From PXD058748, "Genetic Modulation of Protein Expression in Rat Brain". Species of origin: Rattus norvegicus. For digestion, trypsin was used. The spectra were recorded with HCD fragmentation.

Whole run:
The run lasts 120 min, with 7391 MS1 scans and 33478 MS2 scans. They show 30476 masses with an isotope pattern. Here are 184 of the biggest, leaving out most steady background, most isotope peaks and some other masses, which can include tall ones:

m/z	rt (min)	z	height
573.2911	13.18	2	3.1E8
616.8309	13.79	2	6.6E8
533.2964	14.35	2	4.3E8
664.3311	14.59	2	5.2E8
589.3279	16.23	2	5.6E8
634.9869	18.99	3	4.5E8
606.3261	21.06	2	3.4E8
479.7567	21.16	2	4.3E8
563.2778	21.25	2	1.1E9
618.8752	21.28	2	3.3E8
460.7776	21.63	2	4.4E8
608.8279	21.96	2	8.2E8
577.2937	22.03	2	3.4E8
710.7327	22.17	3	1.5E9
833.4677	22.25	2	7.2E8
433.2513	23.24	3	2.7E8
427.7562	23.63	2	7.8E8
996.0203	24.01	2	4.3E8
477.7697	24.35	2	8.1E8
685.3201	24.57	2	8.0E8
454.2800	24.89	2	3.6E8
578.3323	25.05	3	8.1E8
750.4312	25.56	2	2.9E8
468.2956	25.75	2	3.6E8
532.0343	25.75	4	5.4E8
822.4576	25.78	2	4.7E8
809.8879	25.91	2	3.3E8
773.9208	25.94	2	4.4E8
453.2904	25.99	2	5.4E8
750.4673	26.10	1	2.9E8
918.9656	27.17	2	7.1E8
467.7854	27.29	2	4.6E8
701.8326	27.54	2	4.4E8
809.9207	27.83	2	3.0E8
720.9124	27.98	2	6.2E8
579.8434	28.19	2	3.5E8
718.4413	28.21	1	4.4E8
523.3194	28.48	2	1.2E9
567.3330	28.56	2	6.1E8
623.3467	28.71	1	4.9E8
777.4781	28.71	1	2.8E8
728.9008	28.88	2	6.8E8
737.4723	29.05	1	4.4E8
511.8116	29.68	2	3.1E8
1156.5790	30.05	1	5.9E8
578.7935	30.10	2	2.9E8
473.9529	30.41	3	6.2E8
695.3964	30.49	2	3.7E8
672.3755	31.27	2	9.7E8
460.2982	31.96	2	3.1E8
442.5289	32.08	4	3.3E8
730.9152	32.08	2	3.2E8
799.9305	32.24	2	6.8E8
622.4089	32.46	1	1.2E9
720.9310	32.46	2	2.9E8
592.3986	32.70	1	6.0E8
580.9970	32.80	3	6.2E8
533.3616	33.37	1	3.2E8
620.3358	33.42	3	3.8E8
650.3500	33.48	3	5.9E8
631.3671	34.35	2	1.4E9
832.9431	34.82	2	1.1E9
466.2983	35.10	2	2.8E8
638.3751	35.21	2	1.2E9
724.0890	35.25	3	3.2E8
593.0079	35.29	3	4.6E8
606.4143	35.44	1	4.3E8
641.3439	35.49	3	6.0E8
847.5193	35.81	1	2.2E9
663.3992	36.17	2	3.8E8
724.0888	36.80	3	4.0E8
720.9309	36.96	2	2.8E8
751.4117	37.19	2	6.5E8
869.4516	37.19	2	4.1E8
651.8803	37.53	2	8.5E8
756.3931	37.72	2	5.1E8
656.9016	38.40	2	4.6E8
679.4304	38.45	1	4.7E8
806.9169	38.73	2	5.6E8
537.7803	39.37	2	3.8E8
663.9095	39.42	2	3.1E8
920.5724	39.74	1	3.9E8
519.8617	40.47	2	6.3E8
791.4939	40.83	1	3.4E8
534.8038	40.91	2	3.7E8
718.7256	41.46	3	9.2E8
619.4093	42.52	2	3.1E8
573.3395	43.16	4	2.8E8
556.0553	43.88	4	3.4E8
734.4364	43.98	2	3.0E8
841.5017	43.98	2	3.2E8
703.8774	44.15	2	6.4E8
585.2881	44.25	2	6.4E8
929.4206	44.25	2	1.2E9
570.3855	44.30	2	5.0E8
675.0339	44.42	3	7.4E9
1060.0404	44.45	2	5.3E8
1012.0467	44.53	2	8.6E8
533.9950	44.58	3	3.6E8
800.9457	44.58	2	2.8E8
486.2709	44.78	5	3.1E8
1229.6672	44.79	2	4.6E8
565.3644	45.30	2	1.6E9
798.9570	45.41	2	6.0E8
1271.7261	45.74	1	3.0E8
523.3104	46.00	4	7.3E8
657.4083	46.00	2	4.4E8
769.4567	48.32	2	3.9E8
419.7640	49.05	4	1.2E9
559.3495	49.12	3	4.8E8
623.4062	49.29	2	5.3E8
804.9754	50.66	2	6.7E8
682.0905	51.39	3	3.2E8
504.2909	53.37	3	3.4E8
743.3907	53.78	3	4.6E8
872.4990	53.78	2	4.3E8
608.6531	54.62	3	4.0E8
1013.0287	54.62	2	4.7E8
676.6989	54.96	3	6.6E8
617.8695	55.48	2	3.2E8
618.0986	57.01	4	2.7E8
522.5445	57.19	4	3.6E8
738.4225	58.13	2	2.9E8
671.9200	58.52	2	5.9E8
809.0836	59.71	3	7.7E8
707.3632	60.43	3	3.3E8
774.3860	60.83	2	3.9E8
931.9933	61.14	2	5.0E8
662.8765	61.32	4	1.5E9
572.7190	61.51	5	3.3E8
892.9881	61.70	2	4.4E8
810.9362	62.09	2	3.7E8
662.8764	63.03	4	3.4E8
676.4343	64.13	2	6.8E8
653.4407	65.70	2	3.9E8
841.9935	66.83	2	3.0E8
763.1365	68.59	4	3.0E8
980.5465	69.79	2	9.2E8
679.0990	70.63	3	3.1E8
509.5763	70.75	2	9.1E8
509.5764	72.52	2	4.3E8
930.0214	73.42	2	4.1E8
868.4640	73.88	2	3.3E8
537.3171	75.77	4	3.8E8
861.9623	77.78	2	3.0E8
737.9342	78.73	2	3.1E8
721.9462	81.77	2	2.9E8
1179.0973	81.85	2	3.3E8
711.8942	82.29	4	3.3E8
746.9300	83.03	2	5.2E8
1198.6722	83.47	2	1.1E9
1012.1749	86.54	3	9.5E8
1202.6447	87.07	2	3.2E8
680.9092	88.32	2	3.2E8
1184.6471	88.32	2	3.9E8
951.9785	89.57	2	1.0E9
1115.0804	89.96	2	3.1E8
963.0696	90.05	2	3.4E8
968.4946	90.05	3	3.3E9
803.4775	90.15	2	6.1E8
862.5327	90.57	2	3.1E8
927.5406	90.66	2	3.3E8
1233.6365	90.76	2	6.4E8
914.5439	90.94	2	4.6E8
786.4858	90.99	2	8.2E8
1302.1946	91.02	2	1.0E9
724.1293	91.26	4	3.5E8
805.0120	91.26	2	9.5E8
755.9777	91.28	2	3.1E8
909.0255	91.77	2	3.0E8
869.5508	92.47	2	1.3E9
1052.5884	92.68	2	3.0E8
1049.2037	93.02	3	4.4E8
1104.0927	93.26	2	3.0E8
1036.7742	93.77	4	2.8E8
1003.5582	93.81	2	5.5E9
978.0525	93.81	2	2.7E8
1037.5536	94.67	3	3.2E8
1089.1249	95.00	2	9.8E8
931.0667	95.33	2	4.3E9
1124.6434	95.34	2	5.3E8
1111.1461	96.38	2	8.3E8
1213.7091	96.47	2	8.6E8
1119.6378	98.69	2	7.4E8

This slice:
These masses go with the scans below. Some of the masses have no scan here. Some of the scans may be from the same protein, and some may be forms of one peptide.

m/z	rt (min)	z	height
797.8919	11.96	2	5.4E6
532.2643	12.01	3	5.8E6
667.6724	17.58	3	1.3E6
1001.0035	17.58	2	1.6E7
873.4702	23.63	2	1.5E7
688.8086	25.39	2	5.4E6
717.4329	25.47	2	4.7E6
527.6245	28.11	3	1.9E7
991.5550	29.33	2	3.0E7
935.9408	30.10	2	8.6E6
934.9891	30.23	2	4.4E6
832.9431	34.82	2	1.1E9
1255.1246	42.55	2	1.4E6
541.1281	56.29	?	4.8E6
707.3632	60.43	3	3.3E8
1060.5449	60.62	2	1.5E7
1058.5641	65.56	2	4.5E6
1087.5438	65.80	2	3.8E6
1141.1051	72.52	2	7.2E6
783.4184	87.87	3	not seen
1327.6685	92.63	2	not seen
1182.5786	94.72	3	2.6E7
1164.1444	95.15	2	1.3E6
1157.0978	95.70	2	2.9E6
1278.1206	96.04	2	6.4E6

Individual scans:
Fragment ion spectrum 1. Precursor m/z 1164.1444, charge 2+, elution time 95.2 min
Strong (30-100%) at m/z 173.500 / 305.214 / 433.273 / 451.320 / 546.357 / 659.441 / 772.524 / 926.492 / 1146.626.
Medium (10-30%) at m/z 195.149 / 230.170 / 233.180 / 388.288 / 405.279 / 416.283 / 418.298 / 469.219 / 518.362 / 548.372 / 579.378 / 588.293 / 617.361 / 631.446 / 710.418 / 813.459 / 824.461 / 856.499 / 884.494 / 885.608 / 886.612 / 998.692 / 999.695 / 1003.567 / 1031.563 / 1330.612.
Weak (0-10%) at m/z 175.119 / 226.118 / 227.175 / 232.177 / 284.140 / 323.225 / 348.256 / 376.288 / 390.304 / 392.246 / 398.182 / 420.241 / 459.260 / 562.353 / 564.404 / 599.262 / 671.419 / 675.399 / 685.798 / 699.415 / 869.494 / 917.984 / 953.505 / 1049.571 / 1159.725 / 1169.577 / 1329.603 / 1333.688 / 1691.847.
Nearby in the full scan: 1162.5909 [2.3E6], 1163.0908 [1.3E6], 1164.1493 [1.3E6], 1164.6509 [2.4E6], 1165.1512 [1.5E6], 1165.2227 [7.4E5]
Fragment annotation: 433.273 b1 | 659.441 b3 | 451.320 y1 | 772.524 b4 | 546.357 b2 | 305.214 whole tag | 886.612 b5 isotope | 579.378 y2 | 885.608 b5 | 518.362 a2 | 824.461 y4 | 631.446 a3 | 710.418 y3 | 405.279 a1 | 1330.612 y8 isotope | 999.695 b6 isotope | 998.692 b6 | 1169.577 y7 | 562.353 y2-17 | 1329.603 y8 | 227.175 int. LI | 953.505 y5
Matches:
#1 [+304.2071]-QLILLLC[+57.0215]SEENMQK[+304.2071] [good, 90%]
Source protein: Leucine-rich PPR motif-containing protein, mitochondrial (Lrpprc, Q5SGE0)

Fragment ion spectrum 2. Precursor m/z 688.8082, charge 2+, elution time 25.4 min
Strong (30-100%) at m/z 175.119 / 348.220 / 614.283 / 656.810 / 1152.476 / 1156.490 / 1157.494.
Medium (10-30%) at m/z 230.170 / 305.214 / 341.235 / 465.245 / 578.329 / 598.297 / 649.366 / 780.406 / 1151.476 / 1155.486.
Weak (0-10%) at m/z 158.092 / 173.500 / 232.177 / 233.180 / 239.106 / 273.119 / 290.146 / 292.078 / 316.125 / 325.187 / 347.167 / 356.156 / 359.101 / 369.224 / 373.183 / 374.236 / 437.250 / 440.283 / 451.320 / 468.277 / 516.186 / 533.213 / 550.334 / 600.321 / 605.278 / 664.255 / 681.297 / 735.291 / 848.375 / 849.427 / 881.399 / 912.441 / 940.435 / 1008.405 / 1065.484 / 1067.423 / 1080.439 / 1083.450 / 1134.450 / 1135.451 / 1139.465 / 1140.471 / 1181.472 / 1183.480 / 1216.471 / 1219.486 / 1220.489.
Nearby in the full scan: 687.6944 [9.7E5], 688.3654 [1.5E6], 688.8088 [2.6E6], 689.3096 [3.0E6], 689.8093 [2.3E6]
Fragment annotation: 656.810 precursor-64(2+) | 175.119 y1 | 649.366 b3 | 465.245 b1 | 780.406 b4 | 578.329 b2 | 305.214 whole tag | 290.146 y2 | 848.375 y7-64 | 158.092 y1-17 | 735.291 y6-64 | 550.334 a2 | 273.119 y2-17 | 664.255 y5-64 | 437.250 a1 | 373.183 y3-64 | 940.435 b5 | 912.441 a5 | 533.213 y4-64
Matches:
#1 [+304.2071]-C[+57.0215]IAMC[+57.0215]M[+15.9949]DR [firm, 98%]
Source protein: Mitochondrial import inner membrane translocase subunit Tim13 (Timm13, P62076)

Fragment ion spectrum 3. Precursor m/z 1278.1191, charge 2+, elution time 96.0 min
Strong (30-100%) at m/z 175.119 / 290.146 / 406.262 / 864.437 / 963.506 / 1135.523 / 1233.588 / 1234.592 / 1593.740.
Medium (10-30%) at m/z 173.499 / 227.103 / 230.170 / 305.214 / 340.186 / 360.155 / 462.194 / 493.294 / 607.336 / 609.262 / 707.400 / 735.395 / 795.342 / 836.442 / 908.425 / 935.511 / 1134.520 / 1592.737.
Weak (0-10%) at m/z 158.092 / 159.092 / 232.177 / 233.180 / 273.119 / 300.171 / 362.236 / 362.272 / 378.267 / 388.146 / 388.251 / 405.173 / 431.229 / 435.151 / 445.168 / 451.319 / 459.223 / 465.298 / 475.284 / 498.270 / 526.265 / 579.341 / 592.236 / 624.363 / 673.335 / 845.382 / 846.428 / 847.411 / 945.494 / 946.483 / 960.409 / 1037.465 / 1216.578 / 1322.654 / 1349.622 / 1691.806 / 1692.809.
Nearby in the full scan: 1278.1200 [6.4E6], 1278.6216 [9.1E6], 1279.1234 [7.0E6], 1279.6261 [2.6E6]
Fragment annotation: 864.437 b5 | 290.146 y2 | 1234.592 y10 isotope | 963.506 b6 | 175.119 y1 | 1233.588 y10 | 406.262 b1 | 1135.523 y9 isotope | 1134.520 y9 | 735.395 b4 | 836.442 a5 | 607.336 b3 | 908.425 y7 | 360.155 int. PFD | 340.186 int. PEL | 493.294 b2 | 305.214 whole tag | 1592.737 y13 | 795.342 y6 | 935.511 a6 | 609.262 y5 | 707.400 a4 | 462.194 y4 | 227.103 int. PE | 847.411 b5-17 | 378.267 a1 | 459.223 int. VPFD | 1322.654 b9 | 526.265 int. PELW | 273.119 y2-17 | 579.341 a3 | 592.236 y5-17 | 158.092 y1-17 | 1692.809 y14 isotope | 946.483 b6-17 | 475.284 b2-18 | 405.173 y3 | 388.146 y3-17 | 300.171 int. LW | 159.092 Imm-W | 1037.465 y8 | 445.168 y4-17 | 1691.806 y14 | 945.494 b6-18 | 435.151 int. FGDD | 846.428 b5-18 | 673.335 int. PELWF | 465.298 a2
Matches:
#1 [+304.2071]-TSNQEVPFDVPELWFGDDR [firm, 99%]
Source protein: Leucine-rich PPR motif-containing protein, mitochondrial (Lrpprc, Q5SGE0)

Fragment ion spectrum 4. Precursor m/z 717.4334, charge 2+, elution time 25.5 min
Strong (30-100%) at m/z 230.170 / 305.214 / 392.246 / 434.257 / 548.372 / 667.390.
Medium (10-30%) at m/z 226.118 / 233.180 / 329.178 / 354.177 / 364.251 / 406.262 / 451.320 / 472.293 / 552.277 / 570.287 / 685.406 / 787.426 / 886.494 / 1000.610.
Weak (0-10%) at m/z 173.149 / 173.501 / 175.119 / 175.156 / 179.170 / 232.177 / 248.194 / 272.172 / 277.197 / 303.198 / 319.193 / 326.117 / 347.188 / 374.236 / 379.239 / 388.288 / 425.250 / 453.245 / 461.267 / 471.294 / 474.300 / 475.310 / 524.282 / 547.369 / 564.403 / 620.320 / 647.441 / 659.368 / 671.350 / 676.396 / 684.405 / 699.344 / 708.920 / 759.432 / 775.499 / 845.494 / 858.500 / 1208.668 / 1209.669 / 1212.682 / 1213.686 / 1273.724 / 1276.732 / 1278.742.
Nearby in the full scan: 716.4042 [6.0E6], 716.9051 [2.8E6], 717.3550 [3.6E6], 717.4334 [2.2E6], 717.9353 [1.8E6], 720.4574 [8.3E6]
Fragment annotation: 548.372 y2 | 434.257 b1 | 305.214 whole tag | 886.494 b5 | 354.177 int. PQQ | 787.426 b4 | 451.320 y1 | 1000.610 y6 | 406.262 a1 | 647.441 y3 | 453.245 int. PQQV | 659.368 b3 | 858.500 a5 | 759.432 a4 | 775.499 y4 | 708.920 precursor-17(2+)
Matches:
#1 [+304.2071]-EPQQVPK[+304.2071] [good, 95%]
Source protein: Sorting nexin 19 (Snx19, D3ZXB9)

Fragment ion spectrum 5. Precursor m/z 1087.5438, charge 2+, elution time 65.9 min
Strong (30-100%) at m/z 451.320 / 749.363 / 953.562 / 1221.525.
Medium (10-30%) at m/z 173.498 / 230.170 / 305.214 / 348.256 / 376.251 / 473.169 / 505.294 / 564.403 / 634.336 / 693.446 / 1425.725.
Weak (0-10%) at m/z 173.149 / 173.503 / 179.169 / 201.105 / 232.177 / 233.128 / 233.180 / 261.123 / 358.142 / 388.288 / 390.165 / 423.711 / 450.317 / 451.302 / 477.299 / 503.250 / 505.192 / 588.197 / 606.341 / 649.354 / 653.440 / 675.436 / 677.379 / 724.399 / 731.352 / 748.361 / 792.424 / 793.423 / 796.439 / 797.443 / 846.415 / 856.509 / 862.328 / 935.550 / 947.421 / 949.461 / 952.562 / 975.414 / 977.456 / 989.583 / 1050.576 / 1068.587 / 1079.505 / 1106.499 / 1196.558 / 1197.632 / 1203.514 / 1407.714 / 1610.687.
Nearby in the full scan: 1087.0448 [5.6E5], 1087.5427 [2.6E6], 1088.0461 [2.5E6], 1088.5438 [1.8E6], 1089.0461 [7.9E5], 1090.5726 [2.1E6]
Fragment annotation: 749.363 b4 | 953.562 y5 | 451.320 y1 | 1221.525 b8 | 564.403 y2 | 376.251 b1 | 505.294 b2 | 305.214 whole tag | 693.446 y3 | 634.336 b3 | 348.256 a1 | 473.169 int. EDPM | 1425.725 y9 | 1106.499 b7 | 1068.587 y6 | 977.456 b6 | 390.165 int. PYE | 606.341 a3 | 856.509 y4 | 358.142 int. PME | 949.461 a6 | 261.123 int. PY | 503.250 int. PYEL | 233.128 int. PY-28 | 846.415 b5 | 935.550 y5-18 | 477.299 a2 | 731.352 b4-18 | 1203.514 b8-18 | 675.436 y3-18 | 1407.714 y9-18 | 1197.632 y7 | 1610.687 b11 | 1050.576 y6-18 | 505.192 int. EDPY
Matches:
#1 [+304.2071]-AEEDPMEDPYELK[+304.2071] [firm, 99%]
Source protein: a variant or close relative of Protein piccolo (Pclo, Q9JKS6)

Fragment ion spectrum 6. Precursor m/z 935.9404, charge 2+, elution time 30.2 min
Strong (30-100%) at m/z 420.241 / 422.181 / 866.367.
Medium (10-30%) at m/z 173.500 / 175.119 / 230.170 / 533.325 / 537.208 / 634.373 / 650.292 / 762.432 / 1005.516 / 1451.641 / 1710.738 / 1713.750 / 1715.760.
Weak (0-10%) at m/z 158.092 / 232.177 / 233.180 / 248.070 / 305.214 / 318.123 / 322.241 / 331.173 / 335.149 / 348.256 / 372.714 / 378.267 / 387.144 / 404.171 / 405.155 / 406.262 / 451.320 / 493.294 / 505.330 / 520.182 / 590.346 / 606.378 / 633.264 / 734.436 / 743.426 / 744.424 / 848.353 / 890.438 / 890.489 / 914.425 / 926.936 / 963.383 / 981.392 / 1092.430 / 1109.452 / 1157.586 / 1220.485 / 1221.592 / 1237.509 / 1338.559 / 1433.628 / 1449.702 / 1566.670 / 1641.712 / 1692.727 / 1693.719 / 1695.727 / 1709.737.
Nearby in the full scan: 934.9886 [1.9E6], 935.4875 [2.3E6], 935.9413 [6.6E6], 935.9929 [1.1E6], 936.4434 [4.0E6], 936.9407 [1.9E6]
Fragment annotation: 422.181 y3 | 866.367 y7 | 420.241 b1 | 1451.641 y12 | 175.119 y1 | 650.292 y5 | 1005.516 b6 | 533.325 b2 | 634.373 b3 | 762.432 b4 | 537.208 y4 | 1449.702 b10 | 318.123 y2-17 | 305.214 whole tag | 405.155 y3-17 | 1338.559 y11 | 890.489 b5 | 981.392 y8 | 1221.592 b8 | 335.149 y2 | 926.936 precursor-18(2+) | 520.182 y4-17 | 158.092 y1-17 | 1109.452 y9 | 248.070 int. SC[+57.0215] | 1237.509 y10 | 744.424 b4-18 | 606.378 a3 | 505.330 a2 | 633.264 y5-17 | 1433.628 y12-18 | 1220.485 y10-17 | 404.171 y3-18 | 734.436 a4 | 848.353 y7-18 | 1092.430 y9-17 | 963.383 y8-18
Matches:
#1 [+304.2071]-DLTQQDSELDSC[+57.0215]R [firm, 99%]
Source protein: Centrosomal protein 170B (Cep170b, D4A1G8)

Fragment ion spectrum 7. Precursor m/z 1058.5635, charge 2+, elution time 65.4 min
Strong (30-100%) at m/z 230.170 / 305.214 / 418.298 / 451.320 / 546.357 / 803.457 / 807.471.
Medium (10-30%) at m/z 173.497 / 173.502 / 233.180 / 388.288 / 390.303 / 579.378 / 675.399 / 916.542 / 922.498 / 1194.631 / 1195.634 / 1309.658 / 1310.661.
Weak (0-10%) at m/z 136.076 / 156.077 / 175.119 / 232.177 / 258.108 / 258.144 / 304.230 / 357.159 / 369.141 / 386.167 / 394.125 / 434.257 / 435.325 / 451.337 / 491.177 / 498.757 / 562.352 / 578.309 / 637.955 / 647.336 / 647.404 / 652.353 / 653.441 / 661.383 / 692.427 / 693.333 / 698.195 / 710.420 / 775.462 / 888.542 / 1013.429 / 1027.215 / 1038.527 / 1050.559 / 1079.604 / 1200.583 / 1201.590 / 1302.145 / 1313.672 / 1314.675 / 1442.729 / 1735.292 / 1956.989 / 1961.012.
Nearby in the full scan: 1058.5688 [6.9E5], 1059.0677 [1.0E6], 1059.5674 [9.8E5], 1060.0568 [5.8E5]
Fragment annotation: 807.471 y4 | 418.298 b1 | 451.320 y1 | 803.457 b4 | 305.214 whole tag | 546.357 b2 | 390.303 a1 | 579.378 y2 | 675.399 b3 | 916.542 b5 | 1309.658 b8 | 922.498 y5 | 1195.634 b7 isotope | 1194.631 b7 | 775.462 a4 | 1201.590 y7 isotope | 710.420 y3 | 562.352 y2-17 | 647.404 a3 | 1200.583 y7 | 357.159 int. PMQ | 258.108 int. QE | 394.125 int. YDD | 1079.604 b6 | 888.542 a5 | 1313.672 y8 | 386.167 int. QEQ | 491.177 int. YDDP | 136.076 Imm-Y
Matches:
#1 [+304.2071]-LQEQIYDDPMQK[+304.2071] [firm, 99%]
Source protein: Protein piccolo (Pclo, Q9JKS6)

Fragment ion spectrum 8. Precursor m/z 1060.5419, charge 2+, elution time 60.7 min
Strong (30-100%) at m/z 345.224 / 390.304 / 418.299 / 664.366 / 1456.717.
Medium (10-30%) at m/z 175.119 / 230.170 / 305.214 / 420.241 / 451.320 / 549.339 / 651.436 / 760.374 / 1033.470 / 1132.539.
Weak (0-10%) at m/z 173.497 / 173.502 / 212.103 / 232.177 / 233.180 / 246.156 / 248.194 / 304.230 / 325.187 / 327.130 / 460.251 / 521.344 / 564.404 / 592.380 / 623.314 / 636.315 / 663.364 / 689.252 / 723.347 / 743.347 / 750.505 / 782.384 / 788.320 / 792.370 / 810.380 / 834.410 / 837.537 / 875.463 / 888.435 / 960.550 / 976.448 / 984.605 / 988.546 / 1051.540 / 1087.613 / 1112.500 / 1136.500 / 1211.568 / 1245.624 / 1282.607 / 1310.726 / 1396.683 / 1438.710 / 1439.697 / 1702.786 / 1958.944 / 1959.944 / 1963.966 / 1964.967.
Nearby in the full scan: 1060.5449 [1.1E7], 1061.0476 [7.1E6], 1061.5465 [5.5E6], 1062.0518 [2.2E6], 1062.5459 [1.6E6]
Fragment annotation: 1456.717 y13 | 664.366 b3 | 418.299 b1 | 345.224 y3 | 390.304 a1 | 305.214 whole tag | 760.374 y6 | 1033.470 y9 | 175.119 y1 | 549.339 b2 | 1132.539 y10 | 875.463 b5 | 1439.697 y13-17 | 988.546 b6 | 460.251 y4 | 623.314 y5 | 246.156 y2 | 212.103 int. PN | 1702.786 y15 | 976.448 y8 | 1245.624 y11 | 888.435 b13(2+) | 743.347 y6-17 | 325.187 int. PNI | 1087.613 b7 | 327.130 int. DPN | 960.550 a6 | 1438.710 y13-18 | 1051.540 precursor-18(2+) | 521.344 a2
Matches:
#1 [+304.2071]-IMDPNIVGSEHYDVAR [firm, 99%]
Source protein: ATP synthase F(1) complex catalytic subunit beta, mitochondrial (Atp5f1b, P10719)
Probable second peptide in the scan: [+304.2071]-DSESSPNDFSVSLK[+304.2071] [z=2] - 451.320 y1 | 564.404 y2 | 636.315 b3 | 651.436 y3 | 723.347 b4 | 750.505 y4 | 810.380 b5 | 837.537 y5 | 984.605 y6 | 1136.500 b8 | 1310.726 y9

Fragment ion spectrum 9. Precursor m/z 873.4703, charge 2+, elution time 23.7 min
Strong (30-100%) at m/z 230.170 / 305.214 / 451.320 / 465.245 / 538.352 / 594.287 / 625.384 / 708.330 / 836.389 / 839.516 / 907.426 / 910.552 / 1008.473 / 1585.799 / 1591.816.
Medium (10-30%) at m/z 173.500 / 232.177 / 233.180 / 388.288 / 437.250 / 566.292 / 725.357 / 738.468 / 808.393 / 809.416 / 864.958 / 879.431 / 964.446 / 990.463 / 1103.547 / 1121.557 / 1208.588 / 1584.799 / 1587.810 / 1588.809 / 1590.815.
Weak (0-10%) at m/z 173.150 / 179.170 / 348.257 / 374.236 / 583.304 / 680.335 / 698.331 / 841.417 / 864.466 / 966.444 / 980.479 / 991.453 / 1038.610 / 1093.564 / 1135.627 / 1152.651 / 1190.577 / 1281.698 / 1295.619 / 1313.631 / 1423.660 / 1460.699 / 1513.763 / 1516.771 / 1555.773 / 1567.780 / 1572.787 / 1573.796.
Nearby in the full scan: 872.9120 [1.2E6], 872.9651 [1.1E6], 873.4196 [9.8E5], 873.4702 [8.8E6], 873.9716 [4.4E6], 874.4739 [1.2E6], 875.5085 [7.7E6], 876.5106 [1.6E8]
Fragment annotation: 625.384 y3 | 836.389 b4 | 907.426 b5 | 1008.473 b6 | 451.320 y1 | 538.352 y2 | 465.245 b1 | 305.214 whole tag | 839.516 y5 | 708.330 b3 | 594.287 b2 | 910.552 y6 | 990.463 b6-18 | 738.468 y4 | 1121.557 b7 | 1103.547 b7-18 | 864.958 precursor-17(2+) | 437.250 a1 | 566.292 a2 | 808.393 a4 | 879.431 a5 | 1208.588 b8 | 991.453 b6-17 | 1152.651 y8 | 1038.610 y7 | 680.335 a3 | 980.479 a6 | 1093.564 a7 | 1281.698 y9 | 864.466 precursor-18(2+) | 1295.619 b9 | 1135.627 y8-17 | 1190.577 b8-18
Matches:
#1 [+304.2071]-C[+57.0215]ENQATISSK[+304.2071] [firm, 99%]
Source protein: Albumin (Alb, P02770)

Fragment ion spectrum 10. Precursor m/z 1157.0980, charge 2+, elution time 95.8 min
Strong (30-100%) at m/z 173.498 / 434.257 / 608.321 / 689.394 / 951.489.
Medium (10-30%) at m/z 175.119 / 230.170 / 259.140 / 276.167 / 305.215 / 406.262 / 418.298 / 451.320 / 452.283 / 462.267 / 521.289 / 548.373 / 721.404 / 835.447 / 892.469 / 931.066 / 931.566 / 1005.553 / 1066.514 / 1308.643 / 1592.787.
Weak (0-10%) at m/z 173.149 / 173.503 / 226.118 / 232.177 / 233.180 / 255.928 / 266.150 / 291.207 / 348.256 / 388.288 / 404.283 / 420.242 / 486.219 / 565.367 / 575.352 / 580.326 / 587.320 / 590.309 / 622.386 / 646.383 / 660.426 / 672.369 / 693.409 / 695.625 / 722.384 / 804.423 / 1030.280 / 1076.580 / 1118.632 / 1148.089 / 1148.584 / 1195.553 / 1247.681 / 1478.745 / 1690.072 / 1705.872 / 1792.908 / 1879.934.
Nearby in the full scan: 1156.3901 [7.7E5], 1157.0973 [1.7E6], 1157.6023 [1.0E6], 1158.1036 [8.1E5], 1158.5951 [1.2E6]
Fragment annotation: 689.394 y6 | 951.489 y8 | 434.257 b1 | 608.321 b3 | 175.119 y1 | 305.215 whole tag | 1005.553 b7 | 892.469 b6 | 835.447 b5 | 1592.787 y14 | 521.289 b2 | 721.404 b4 | 462.267 y4 | 259.140 y2-17 | 1066.514 y9 | 406.262 a1 | 1308.643 y11 | 276.167 y2 | 1148.584 precursor-17(2+) | 590.309 b3-18 | 672.369 y6-17 | 1247.681 b9 | 1195.553 y10 | 804.423 y7 | 1478.745 y13 | 580.326 a3 | 1879.934 y17 | 575.352 y5 | 1792.908 y16 | 693.409 a4 | 1148.089 precursor-18(2+) | 1118.632 b8 | 1705.872 y15
Matches:
#1 [+304.2071]-ESSINGLLEDFDNISVTR [firm, 99%]
Source protein: Serine/threonine-protein kinase PAK 5 (Pak5, D4A280)

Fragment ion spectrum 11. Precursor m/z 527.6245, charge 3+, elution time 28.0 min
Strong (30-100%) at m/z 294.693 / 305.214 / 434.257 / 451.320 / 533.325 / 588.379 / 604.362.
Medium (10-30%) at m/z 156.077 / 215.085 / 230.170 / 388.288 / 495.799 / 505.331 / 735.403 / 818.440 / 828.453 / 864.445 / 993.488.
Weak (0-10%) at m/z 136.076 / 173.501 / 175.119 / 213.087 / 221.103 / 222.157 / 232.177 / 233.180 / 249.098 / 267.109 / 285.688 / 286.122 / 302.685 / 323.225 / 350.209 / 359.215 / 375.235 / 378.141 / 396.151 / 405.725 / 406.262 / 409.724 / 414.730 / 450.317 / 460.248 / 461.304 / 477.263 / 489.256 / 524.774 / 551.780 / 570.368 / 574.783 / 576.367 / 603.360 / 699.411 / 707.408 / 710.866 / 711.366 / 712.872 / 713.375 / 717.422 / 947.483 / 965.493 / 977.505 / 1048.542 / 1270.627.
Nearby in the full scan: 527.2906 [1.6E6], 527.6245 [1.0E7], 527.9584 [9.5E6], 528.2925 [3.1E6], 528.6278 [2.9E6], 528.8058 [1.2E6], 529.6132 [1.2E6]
Fragment annotation: 451.320 y1 | 533.325 b2 | 434.257 b1 | 294.693 y2(2+) | 588.379 y2 | 305.214 whole tag | 818.440 y4 | 505.331 a2 | 993.488 b6 | 406.262 a1 | 965.493 a6 | 1048.542 y6 | 524.774 y6(2+) | 570.368 y2-18 | 409.724 y4(2+)
Matches:
#1 [+304.2071]-EVVMDDHK[+304.2071] [good, 95%]
Source protein: Sodium/potassium-transporting ATPase subunit alpha-4 (Atp1a4, Q64541)

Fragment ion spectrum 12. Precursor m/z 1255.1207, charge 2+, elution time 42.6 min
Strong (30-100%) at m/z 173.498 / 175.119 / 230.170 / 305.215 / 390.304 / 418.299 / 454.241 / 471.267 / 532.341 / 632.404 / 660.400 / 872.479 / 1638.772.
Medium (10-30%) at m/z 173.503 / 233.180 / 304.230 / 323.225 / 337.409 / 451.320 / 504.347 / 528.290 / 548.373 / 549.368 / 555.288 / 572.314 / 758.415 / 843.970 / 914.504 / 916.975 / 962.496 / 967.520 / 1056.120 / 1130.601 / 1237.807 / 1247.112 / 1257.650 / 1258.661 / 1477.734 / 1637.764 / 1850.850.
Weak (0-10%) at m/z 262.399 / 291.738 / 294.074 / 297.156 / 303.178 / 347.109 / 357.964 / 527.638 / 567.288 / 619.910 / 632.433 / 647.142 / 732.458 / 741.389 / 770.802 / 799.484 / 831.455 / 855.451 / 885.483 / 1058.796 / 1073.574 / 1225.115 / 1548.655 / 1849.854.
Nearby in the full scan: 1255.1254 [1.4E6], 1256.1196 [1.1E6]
Fragment annotation: 660.400 b3 | 532.341 b2 | 418.299 b1 | 305.215 whole tag | 471.267 y4 | 390.304 a1 | 454.241 y4-17 | 632.404 a3 | 175.119 y1 | 872.479 b5 | 758.415 y7 | 914.504 y9 | 572.314 y5 | 1637.764 y17 | 555.288 y5-17 | 1258.661 y14 isotope | 504.347 a2 | 1477.734 y16 | 1257.650 y14 | 297.156 int. PAQ | 855.451 b5-17 | 1849.854 y19 | 303.178 y2 | 741.389 y7-17
Matches:
#1 [+304.2071]-LNQPDC[+57.0215]GYGAGGTGVSVTPAQR [firm, 99%]
Source protein: NLR family member X1 (Nlrx1, Q5FVQ8)

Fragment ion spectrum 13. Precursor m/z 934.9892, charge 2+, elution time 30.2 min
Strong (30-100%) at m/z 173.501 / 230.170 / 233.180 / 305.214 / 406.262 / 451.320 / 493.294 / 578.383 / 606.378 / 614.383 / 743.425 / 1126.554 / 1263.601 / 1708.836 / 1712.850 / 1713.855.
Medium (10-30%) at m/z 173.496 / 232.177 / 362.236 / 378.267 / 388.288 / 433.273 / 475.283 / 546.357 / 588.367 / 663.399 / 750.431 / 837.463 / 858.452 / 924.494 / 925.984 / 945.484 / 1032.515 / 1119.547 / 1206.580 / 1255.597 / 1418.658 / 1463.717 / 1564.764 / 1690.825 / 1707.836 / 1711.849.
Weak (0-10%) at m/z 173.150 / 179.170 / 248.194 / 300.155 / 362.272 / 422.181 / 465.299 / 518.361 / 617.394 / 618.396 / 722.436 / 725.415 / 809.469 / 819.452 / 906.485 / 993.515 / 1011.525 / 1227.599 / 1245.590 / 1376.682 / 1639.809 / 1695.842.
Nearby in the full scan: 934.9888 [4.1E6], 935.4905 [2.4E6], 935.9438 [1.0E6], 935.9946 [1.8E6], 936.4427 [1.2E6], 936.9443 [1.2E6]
Fragment annotation: 451.320 y1 | 493.294 b2 | 406.262 b1 | 743.425 y3 | 614.383 y2 | 606.378 b3 | 305.214 whole tag | 1126.554 b9 | 1263.601 y9 | 578.383 a3 | 1255.597 b10 | 750.431 b5 | 663.399 b4 | 925.984 precursor-18(2+) | 1119.547 y7 | 1032.515 y6 | 1418.658 b11 | 858.452 y4 | 1206.580 y8 | 945.484 y5 | 475.283 b2-18 | 588.367 b3-18 | 378.267 a1 | 837.463 b6 | 1463.717 y11 | 924.494 b7 | 1376.682 y10 | 725.415 y3-18 | 465.299 a2 | 819.452 b6-18 | 1011.525 b8 | 1227.599 a10 | 809.469 a6 | 906.485 b7-18 | 722.436 a5 | 1245.590 y9-18 | 993.515 b8-18
Matches:
#1 [+304.2071]-TSIGSSSSDEYK[+304.2071] [firm, 99%]
Source protein: Protein piccolo (Pclo, Q9JKS6)

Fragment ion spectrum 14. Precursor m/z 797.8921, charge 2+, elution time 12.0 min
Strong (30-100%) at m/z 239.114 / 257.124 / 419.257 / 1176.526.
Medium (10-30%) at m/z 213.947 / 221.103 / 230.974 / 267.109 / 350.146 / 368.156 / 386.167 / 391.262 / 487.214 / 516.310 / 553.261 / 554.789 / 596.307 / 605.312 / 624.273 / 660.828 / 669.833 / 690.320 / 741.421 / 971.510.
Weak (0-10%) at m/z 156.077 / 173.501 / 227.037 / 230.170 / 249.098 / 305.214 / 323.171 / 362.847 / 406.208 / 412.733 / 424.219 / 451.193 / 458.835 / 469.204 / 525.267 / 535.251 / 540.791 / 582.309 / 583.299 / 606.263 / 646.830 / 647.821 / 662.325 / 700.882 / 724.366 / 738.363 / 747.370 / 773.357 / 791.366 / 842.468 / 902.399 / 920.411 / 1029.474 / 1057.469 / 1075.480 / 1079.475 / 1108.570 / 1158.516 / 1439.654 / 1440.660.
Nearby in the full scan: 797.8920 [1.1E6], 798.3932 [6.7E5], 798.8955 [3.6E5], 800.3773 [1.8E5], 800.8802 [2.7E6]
Fragment annotation: 419.257 b1 | 257.124 y2 | 1176.526 y10 | 239.114 y2-18 | 971.510 b6 | 596.307 b8-18(2+) | 368.156 y3-18 | 660.828 b9-18(2+) | 553.261 int. PPQTE | 554.789 b7(2+) | 669.833 b9(2+) | 690.320 int. PPQTEH | 605.312 b8(2+) | 624.273 y5 | 267.109 int. EH | 516.310 b2 | 391.262 a1 | 741.421 b4 | 386.167 y3 | 487.214 y4 | 305.214 whole tag | 1158.516 y10-18 | 249.098 int. EH-18 | 738.363 b10(2+) | 606.263 y5-18 | 424.219 int. PPQT | 469.204 y4-18 | 1108.570 b7 | 842.468 b5 | 323.171 int. PPQ | 1079.475 y9
Matches:
#1 [+304.2071]-NPPQTEHTEHT [firm, 99%]
Source protein: Carboxylesterase type B domain-containing protein (A0ABK0L1Y3)

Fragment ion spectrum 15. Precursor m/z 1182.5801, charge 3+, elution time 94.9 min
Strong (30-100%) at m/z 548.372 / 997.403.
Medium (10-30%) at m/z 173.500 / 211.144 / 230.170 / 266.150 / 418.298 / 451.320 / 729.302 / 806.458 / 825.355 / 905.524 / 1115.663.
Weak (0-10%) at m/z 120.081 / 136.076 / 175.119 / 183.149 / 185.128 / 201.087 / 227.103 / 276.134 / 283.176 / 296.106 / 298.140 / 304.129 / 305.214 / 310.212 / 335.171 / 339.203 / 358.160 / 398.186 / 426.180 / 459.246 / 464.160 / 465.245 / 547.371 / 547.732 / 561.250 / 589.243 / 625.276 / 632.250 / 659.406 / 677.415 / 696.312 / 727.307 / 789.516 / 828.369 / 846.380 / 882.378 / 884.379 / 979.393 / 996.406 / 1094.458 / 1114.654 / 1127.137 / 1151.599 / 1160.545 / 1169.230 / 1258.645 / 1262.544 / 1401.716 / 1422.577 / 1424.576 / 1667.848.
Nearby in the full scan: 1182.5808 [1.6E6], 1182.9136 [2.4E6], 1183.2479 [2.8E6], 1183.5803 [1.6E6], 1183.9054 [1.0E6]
Fragment annotation: 548.372 y2 | 997.403 b6 | 1115.663 y7 | 806.458 y4 | 451.320 y1 | 211.144 int. PL | 266.150 int. PPA | 825.355 b4 | 905.524 y5 | 426.180 int. PPAC[+57.0215] | 677.415 y3 | 183.149 int. PL-28 | 305.214 whole tag | 276.134 int. FQ | 659.406 y3-18 | 882.378 b5 | 310.212 int. PLV | 465.245 b1 | 120.081 Imm-F | 201.087 int. AE | 696.312 b3 | 1422.577 b10 | 625.276 b2 | 979.393 b6-18 | 589.243 int. PPAC[+57.0215]Y | 1262.544 b9 | 185.128 int. LA | 1094.458 b7 | 358.160 int. VEE | 227.103 int. EP | 136.076 Imm-Y | 339.203 int. QPL
Matches:
#1 [+304.2071]-C[+57.0215]C[+57.0215]AEGDPPAC[+57.0215]YGTVLAEFQPLVEEPK[+304.2071] [firm, 99%]
Source protein: Albumin (Alb, P02770)

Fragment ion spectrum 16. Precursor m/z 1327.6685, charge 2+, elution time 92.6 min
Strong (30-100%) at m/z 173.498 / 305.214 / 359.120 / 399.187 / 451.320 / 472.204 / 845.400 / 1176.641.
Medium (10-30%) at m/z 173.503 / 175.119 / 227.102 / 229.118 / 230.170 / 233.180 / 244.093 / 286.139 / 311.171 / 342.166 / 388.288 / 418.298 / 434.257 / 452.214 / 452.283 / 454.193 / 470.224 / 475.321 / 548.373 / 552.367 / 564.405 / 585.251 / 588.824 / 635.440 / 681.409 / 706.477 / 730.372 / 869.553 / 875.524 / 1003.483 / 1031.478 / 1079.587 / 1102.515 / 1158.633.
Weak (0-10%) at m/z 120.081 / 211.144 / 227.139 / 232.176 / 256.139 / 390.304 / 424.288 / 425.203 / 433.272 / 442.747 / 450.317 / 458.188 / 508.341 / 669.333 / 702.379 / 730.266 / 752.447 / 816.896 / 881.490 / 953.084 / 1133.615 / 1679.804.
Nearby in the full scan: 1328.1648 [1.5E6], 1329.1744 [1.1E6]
Fragment annotation: 451.320 y1 | 359.120 int. DQD | 305.214 whole tag | 845.400 b4 | 452.283 b1 | 706.477 y4 | 564.405 y2 | 1031.478 b5 | 1003.483 a5 | 286.139 int. DVA | 1102.515 b6 | 730.372 b3 | 635.440 y3 | 458.188 int. DQDV | 702.379 a3 | 120.081 Imm-F | 424.288 a1
Matches:
#1 [+304.2071]-FYDDWAPEYDQDVAALK[+304.2071] [firm, 99%]
Source protein: RCG21708, isoform CRA_a (Mettl27, A6J0G7)

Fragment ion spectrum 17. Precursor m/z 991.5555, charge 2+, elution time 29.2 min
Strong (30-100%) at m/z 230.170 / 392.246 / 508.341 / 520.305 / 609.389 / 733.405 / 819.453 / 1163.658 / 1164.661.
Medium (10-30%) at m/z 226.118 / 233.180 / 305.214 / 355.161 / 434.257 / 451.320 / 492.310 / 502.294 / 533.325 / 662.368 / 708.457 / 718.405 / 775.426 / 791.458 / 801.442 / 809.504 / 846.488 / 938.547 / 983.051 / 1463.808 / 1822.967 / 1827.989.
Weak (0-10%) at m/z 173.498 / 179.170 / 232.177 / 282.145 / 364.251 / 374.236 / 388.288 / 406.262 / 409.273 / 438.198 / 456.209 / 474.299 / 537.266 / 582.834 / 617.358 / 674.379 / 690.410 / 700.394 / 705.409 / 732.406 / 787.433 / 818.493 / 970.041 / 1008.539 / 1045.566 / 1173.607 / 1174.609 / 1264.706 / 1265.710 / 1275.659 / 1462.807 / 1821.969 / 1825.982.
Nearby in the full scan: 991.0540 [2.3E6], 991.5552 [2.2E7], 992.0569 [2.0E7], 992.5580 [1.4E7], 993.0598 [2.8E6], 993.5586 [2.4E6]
Fragment annotation: 520.305 b2 | 392.246 b1 | 609.389 y3 | 508.341 y2 | 819.453 b5 | 1163.658 y8 | 305.214 whole tag | 718.405 b4 | 492.310 a2 | 451.320 y1 | 502.294 b2-18 | 355.161 int. PQE | 809.504 y5 | 801.442 b5-18 | 708.457 y4 | 226.118 int. QP | 791.458 a5 | 983.051 precursor-17(2+) | 938.547 y6 | 456.209 int. TPQE | 1462.807 y11 | 364.251 a1 | 690.410 a4 | 700.394 b4-18 | 1264.706 y9 | 617.358 b3 | 674.379 y10-18(2+) | 1173.607 b8
Matches:
#1 [+304.2071]-SQPTTPQETVTGK[+304.2071] [firm, 99%]
Source protein: Protein piccolo (Pclo, Q9JKS6)

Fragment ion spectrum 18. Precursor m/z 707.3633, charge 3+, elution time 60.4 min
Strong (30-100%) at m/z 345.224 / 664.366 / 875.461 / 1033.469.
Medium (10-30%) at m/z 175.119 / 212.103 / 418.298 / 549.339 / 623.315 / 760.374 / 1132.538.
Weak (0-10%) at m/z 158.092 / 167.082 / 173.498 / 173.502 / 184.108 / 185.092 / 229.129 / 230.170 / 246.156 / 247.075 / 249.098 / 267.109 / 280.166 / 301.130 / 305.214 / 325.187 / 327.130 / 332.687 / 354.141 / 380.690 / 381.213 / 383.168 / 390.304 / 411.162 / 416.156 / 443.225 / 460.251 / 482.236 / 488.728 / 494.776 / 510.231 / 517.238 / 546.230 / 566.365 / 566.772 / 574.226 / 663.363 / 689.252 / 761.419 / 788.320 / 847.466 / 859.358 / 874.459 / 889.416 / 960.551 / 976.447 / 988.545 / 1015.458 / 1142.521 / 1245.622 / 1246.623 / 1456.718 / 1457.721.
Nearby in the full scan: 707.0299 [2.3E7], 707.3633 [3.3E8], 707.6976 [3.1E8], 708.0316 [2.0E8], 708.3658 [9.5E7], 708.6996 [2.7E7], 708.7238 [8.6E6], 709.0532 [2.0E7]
The same neutral mass as scan 8, in a different charge state and at about the same time. The peaks in common include scan 8's y4, y5, y6, y8, y9, y10, y11 and y13.
Fragment annotation: 664.366 b3 | 875.461 b5 | 1033.469 y9 | 345.224 y3 | 212.103 int. PN | 418.298 b1 | 1132.538 y10 | 549.339 b2 | 760.374 y6 | 623.315 y5 | 175.119 y1 | 460.251 y4 | 390.304 a1 | 380.690 y6(2+) | 847.466 a5 | 976.447 y8 | 988.545 b6 | 246.156 y2 | 305.214 whole tag | 761.419 b4 | 517.238 y9(2+) | 411.162 int. GSEH | 325.187 int. PNI | 889.416 y7 | 247.075 int. MD | 229.129 y2-17 | 1457.721 y13 isotope | 566.772 y10(2+) | 184.108 int. PN-28 | 301.130 int. HY | 416.156 int. HYD | 1015.458 y9-18 | 1246.623 y11 isotope | 327.130 int. DPN | 1245.622 y11 | 249.098 int. EH-18 | 1456.718 y13 | 267.109 int. EH | 960.551 a6 | 354.141 int. SEH | 158.092 y1-17 | 488.728 y8(2+) | 443.225 y4-17
Matches:
#1 [+304.2071]-IMDPNIVGSEHYDVAR [firm, 99%]
Source protein: ATP synthase F(1) complex catalytic subunit beta, mitochondrial (Atp5f1b, P10719)

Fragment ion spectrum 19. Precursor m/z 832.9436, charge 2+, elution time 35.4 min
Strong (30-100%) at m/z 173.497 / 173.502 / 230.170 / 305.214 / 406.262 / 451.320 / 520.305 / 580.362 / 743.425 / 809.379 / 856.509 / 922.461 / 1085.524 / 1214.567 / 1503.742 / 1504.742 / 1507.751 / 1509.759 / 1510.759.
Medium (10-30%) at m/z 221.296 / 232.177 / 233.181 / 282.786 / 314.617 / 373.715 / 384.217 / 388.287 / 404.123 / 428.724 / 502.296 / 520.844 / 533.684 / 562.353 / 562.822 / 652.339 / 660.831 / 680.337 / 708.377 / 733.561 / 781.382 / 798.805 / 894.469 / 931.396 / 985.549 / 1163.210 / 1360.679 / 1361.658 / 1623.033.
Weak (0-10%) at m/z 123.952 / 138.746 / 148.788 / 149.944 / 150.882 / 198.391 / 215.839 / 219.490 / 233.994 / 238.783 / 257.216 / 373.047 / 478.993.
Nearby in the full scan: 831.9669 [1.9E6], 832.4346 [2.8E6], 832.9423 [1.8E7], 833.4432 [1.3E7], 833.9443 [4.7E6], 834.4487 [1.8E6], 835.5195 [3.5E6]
Fragment annotation: 922.461 b5 | 809.379 b4 | 451.320 y1 | 743.425 y3 | 305.214 whole tag | 1085.524 b6 | 580.362 y2 | 406.262 b1 | 856.509 y4 | 1214.567 b7 | 520.305 b2 | 985.549 y5 | 781.382 a4 | 894.469 a5 | 680.337 b3 | 404.123 int. NC[+57.0215]E | 652.339 a3 | 562.353 y2-18 | 502.296 b2-18
Matches:
#1 [+304.2071]-TNC[+57.0215]ELYEK[+304.2071] [firm, 99%]
Source protein: Albumin (Alb, P02770)

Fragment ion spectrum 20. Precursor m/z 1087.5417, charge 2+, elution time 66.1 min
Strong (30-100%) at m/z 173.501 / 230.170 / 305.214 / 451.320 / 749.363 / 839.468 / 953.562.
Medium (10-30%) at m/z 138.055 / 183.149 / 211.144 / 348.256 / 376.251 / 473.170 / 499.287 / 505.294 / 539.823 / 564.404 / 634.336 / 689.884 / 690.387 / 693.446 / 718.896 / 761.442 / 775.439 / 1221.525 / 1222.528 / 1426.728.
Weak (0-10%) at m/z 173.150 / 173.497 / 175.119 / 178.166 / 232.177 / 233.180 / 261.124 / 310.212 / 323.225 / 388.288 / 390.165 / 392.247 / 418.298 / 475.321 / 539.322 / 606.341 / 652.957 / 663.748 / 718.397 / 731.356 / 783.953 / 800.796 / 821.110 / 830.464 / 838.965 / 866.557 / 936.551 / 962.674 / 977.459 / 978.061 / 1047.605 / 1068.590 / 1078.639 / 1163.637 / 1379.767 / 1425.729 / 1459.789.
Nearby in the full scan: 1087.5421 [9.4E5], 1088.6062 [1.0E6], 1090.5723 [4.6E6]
The same precursor as scan 5 and at about the same time. Recurring here: scan 5's b6, b8, y1, y2, y3, y5, y6 and y9.
Fragment annotation: 749.363 b4 | 451.320 y1 | 953.562 y5 | 305.214 whole tag | 376.251 b1 | 564.404 y2 | 1222.528 b8 isotope | 1221.525 b8 | 505.294 b2 | 693.446 y3 | 634.336 b3 | 348.256 a1 | 473.170 int. EDPM | 606.341 a3 | 1068.590 y6 | 390.165 int. PYE | 1425.729 y9 | 977.459 b6 | 731.356 b4-18 | 261.124 int. PY
Matches:
#1 [+304.2071]-AEEDPMEDPYELK[+304.2071] [firm, 99%]
Source protein: a variant or close relative of Protein piccolo (Pclo, Q9JKS6)

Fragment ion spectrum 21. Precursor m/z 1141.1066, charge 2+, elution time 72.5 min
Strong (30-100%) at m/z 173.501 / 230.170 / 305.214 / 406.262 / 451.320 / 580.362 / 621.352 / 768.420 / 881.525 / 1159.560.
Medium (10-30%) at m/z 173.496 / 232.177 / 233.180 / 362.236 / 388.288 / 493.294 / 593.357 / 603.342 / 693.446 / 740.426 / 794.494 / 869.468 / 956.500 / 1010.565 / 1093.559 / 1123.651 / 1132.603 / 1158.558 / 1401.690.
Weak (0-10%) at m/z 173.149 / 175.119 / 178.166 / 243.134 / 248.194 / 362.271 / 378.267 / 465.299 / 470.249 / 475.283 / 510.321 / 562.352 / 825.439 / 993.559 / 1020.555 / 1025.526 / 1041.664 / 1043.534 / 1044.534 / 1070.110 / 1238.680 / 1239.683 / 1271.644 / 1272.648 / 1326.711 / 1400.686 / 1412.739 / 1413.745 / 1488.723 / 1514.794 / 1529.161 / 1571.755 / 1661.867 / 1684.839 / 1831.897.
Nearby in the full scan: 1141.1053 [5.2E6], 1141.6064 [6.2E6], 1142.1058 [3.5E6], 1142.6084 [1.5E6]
Fragment annotation: 451.320 y1 | 406.262 b1 | 580.362 y2 | 621.352 b3 | 305.214 whole tag | 1159.560 b8 isotope | 768.420 b4 | 881.525 y5 | 693.446 y3 | 869.468 b5 | 1158.558 b8 | 493.294 b2 | 740.426 a4 | 593.357 a3 | 1123.651 y7 | 794.494 y4 | 1010.565 y6 | 1132.603 precursor-17(2+) | 603.342 b3-18 | 956.500 b6 | 1413.745 y10 isotope | 475.283 b2-18 | 1400.686 b10 | 1272.648 b9 isotope | 562.352 y2-18 | 1271.644 b9 | 465.299 a2 | 1412.739 y10 | 1239.683 y8 isotope | 1238.680 y8 | 378.267 a1 | 1043.534 b7 | 1025.526 b7-18 | 243.134 int. LE
Matches:
#1 [+304.2071]-TSQFTSSDLESTLEK[+304.2071] [firm, 99%]
Source protein: Leucine-rich PPR motif-containing protein, mitochondrial (Lrpprc, Q5SGE0)

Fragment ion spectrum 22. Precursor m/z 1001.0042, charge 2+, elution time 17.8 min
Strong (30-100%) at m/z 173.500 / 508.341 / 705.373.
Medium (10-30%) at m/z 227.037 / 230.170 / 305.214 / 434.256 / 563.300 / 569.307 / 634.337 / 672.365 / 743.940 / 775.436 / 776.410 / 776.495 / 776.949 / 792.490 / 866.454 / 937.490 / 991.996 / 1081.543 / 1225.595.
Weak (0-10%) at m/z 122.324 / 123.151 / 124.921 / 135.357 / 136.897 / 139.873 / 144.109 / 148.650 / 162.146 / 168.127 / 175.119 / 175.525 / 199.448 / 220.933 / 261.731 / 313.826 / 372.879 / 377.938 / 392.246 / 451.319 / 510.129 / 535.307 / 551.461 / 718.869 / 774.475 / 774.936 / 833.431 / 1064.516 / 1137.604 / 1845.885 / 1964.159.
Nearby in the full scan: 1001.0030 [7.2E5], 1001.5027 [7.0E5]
Fragment annotation: 508.341 y2 | 705.373 b4 | 776.410 b5 | 634.337 b3 | 563.300 b2 | 305.214 whole tag | 866.454 y6 | 434.256 b1 | 1225.595 y11 | 991.996 precursor-18(2+) | 937.490 y7 | 1081.543 y9 | 451.319 y1 | 1064.516 b9 | 833.431 b6 | 535.307 a2
Matches:
#1 [+304.2071]-EEAAAGSGSAGEGDGK[+304.2071] [firm, 99%]
Source protein: 26S proteasome non-ATPase regulatory subunit 3 (Psmd3, A6HIT6)

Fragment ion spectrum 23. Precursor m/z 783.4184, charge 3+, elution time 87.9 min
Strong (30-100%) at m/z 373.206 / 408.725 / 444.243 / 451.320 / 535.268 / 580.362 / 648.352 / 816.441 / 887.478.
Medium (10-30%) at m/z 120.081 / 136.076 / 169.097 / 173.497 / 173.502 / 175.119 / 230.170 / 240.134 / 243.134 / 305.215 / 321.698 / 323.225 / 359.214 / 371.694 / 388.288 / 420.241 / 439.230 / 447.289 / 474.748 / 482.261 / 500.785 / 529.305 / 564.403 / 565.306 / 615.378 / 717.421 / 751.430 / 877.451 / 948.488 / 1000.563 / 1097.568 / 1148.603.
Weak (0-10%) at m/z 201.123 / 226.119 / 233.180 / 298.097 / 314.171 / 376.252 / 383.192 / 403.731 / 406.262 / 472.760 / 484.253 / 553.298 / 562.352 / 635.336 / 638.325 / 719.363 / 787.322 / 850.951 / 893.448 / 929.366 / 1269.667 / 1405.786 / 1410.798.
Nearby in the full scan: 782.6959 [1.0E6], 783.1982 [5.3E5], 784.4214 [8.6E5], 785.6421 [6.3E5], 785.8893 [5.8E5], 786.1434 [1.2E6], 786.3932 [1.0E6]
Fragment annotation: 451.320 y1 | 648.352 b3 | 887.478 b6 | 535.268 b2 | 580.362 y2 | 816.441 b5 | 359.214 y3(2+) | 717.421 y3 | 948.488 y5 | 305.215 whole tag | 877.451 y4 | 1000.563 b7 | 474.748 y5(2+) | 240.134 int. PAA | 243.134 int. LE | 1148.603 y7 | 169.097 int. PA | 420.241 b1 | 482.261 int. PAALE | 439.230 y4(2+) | 562.352 y2-18 | 314.171 int. ALE | 298.097 int. C[+57.0215]H | 850.951 y13(2+) | 201.123 int. SI | 1269.667 b10-18 | 553.298 int. PAALEA
Matches:
#1 [+304.2071]-DDLPAALEASIAC[+57.0215]HEK[+304.2071] [firm, 99%]
Source protein: Leucine-rich PPR motif-containing protein, mitochondrial (Lrpprc, Q5SGE0)

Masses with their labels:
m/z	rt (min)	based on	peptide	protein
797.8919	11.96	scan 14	[+304.2071]-NPPQTEHTEHT	Carboxylesterase type B domain-containing protein (A0ABK0L1Y3)
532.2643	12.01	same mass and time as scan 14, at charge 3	[+304.2071]-NPPQTEHTEHT	Carboxylesterase type B domain-containing protein (A0ABK0L1Y3)
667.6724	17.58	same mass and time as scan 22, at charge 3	[+304.2071]-EEAAAGSGSAGEGDGK[+304.2071]	Psmd3
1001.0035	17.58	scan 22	[+304.2071]-EEAAAGSGSAGEGDGK[+304.2071]	Psmd3
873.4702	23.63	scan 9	[+304.2071]-C[+57.0215]ENQATISSK[+304.2071]	Alb
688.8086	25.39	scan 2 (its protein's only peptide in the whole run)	[+304.2071]-C[+57.0215]IAMC[+57.0215]M[+15.9949]DR	Timm13 (rests on one peptide)
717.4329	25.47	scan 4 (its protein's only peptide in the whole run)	[+304.2071]-EPQQVPK[+304.2071]	Snx19 (rests on one peptide)
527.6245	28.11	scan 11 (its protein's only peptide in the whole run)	[+304.2071]-EVVMDDHK[+304.2071]	Atp1a4 (rests on one peptide)
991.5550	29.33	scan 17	[+304.2071]-SQPTTPQETVTGK[+304.2071]	Pclo
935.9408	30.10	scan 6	[+304.2071]-DLTQQDSELDSC[+57.0215]R	Cep170b
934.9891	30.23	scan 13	[+304.2071]-TSIGSSSSDEYK[+304.2071]	Pclo
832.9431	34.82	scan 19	[+304.2071]-TNC[+57.0215]ELYEK[+304.2071]	Alb
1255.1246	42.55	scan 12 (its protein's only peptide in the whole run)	[+304.2071]-LNQPDC[+57.0215]GYGAGGTGVSVTPAQR	Nlrx1 (rests on one peptide)
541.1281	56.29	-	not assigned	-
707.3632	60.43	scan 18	[+304.2071]-IMDPNIVGSEHYDVAR	Atp5f1b
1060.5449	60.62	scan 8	[+304.2071]-IMDPNIVGSEHYDVAR	Atp5f1b
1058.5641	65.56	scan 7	[+304.2071]-LQEQIYDDPMQK[+304.2071]	Pclo
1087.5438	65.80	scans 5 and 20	[+304.2071]-AEEDPMEDPYELK[+304.2071]	a variant or close relative of Pclo
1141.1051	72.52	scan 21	[+304.2071]-TSQFTSSDLESTLEK[+304.2071]	Lrpprc
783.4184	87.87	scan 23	[+304.2071]-DDLPAALEASIAC[+57.0215]HEK[+304.2071]	Lrpprc
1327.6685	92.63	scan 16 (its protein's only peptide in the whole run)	[+304.2071]-FYDDWAPEYDQDVAALK[+304.2071]	Mettl27 (rests on one peptide)
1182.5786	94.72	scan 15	[+304.2071]-C[+57.0215]C[+57.0215]AEGDPPAC[+57.0215]YGTVLAEFQPLVEEPK[+304.2071]	Alb
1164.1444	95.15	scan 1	[+304.2071]-QLILLLC[+57.0215]SEENMQK[+304.2071]	Lrpprc
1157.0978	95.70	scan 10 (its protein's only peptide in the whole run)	[+304.2071]-ESSINGLLEDFDNISVTR	Pak5 (rests on one peptide)
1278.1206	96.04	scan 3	[+304.2071]-TSNQEVPFDVPELWFGDDR	Lrpprc

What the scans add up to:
- Scans 1, 3, 21 and 23: 4 peptides of Leucine-rich PPR motif-containing protein, mitochondrial (Lrpprc, Q5SGE0). These scans cover residues 655-669, 683-696, 835-850 and 1001-1019 of its 1392 residues.
- Scans 5, 7, 13, 17 and 20: 4 peptides of Protein piccolo (Pclo, Q9JKS6) or of its close relatives.
- Scans 9, 15 and 19: 3 peptides of Albumin (Alb, P02770). These scans cover residues 289-298, 384-409 and 414-421 of its 608 residues.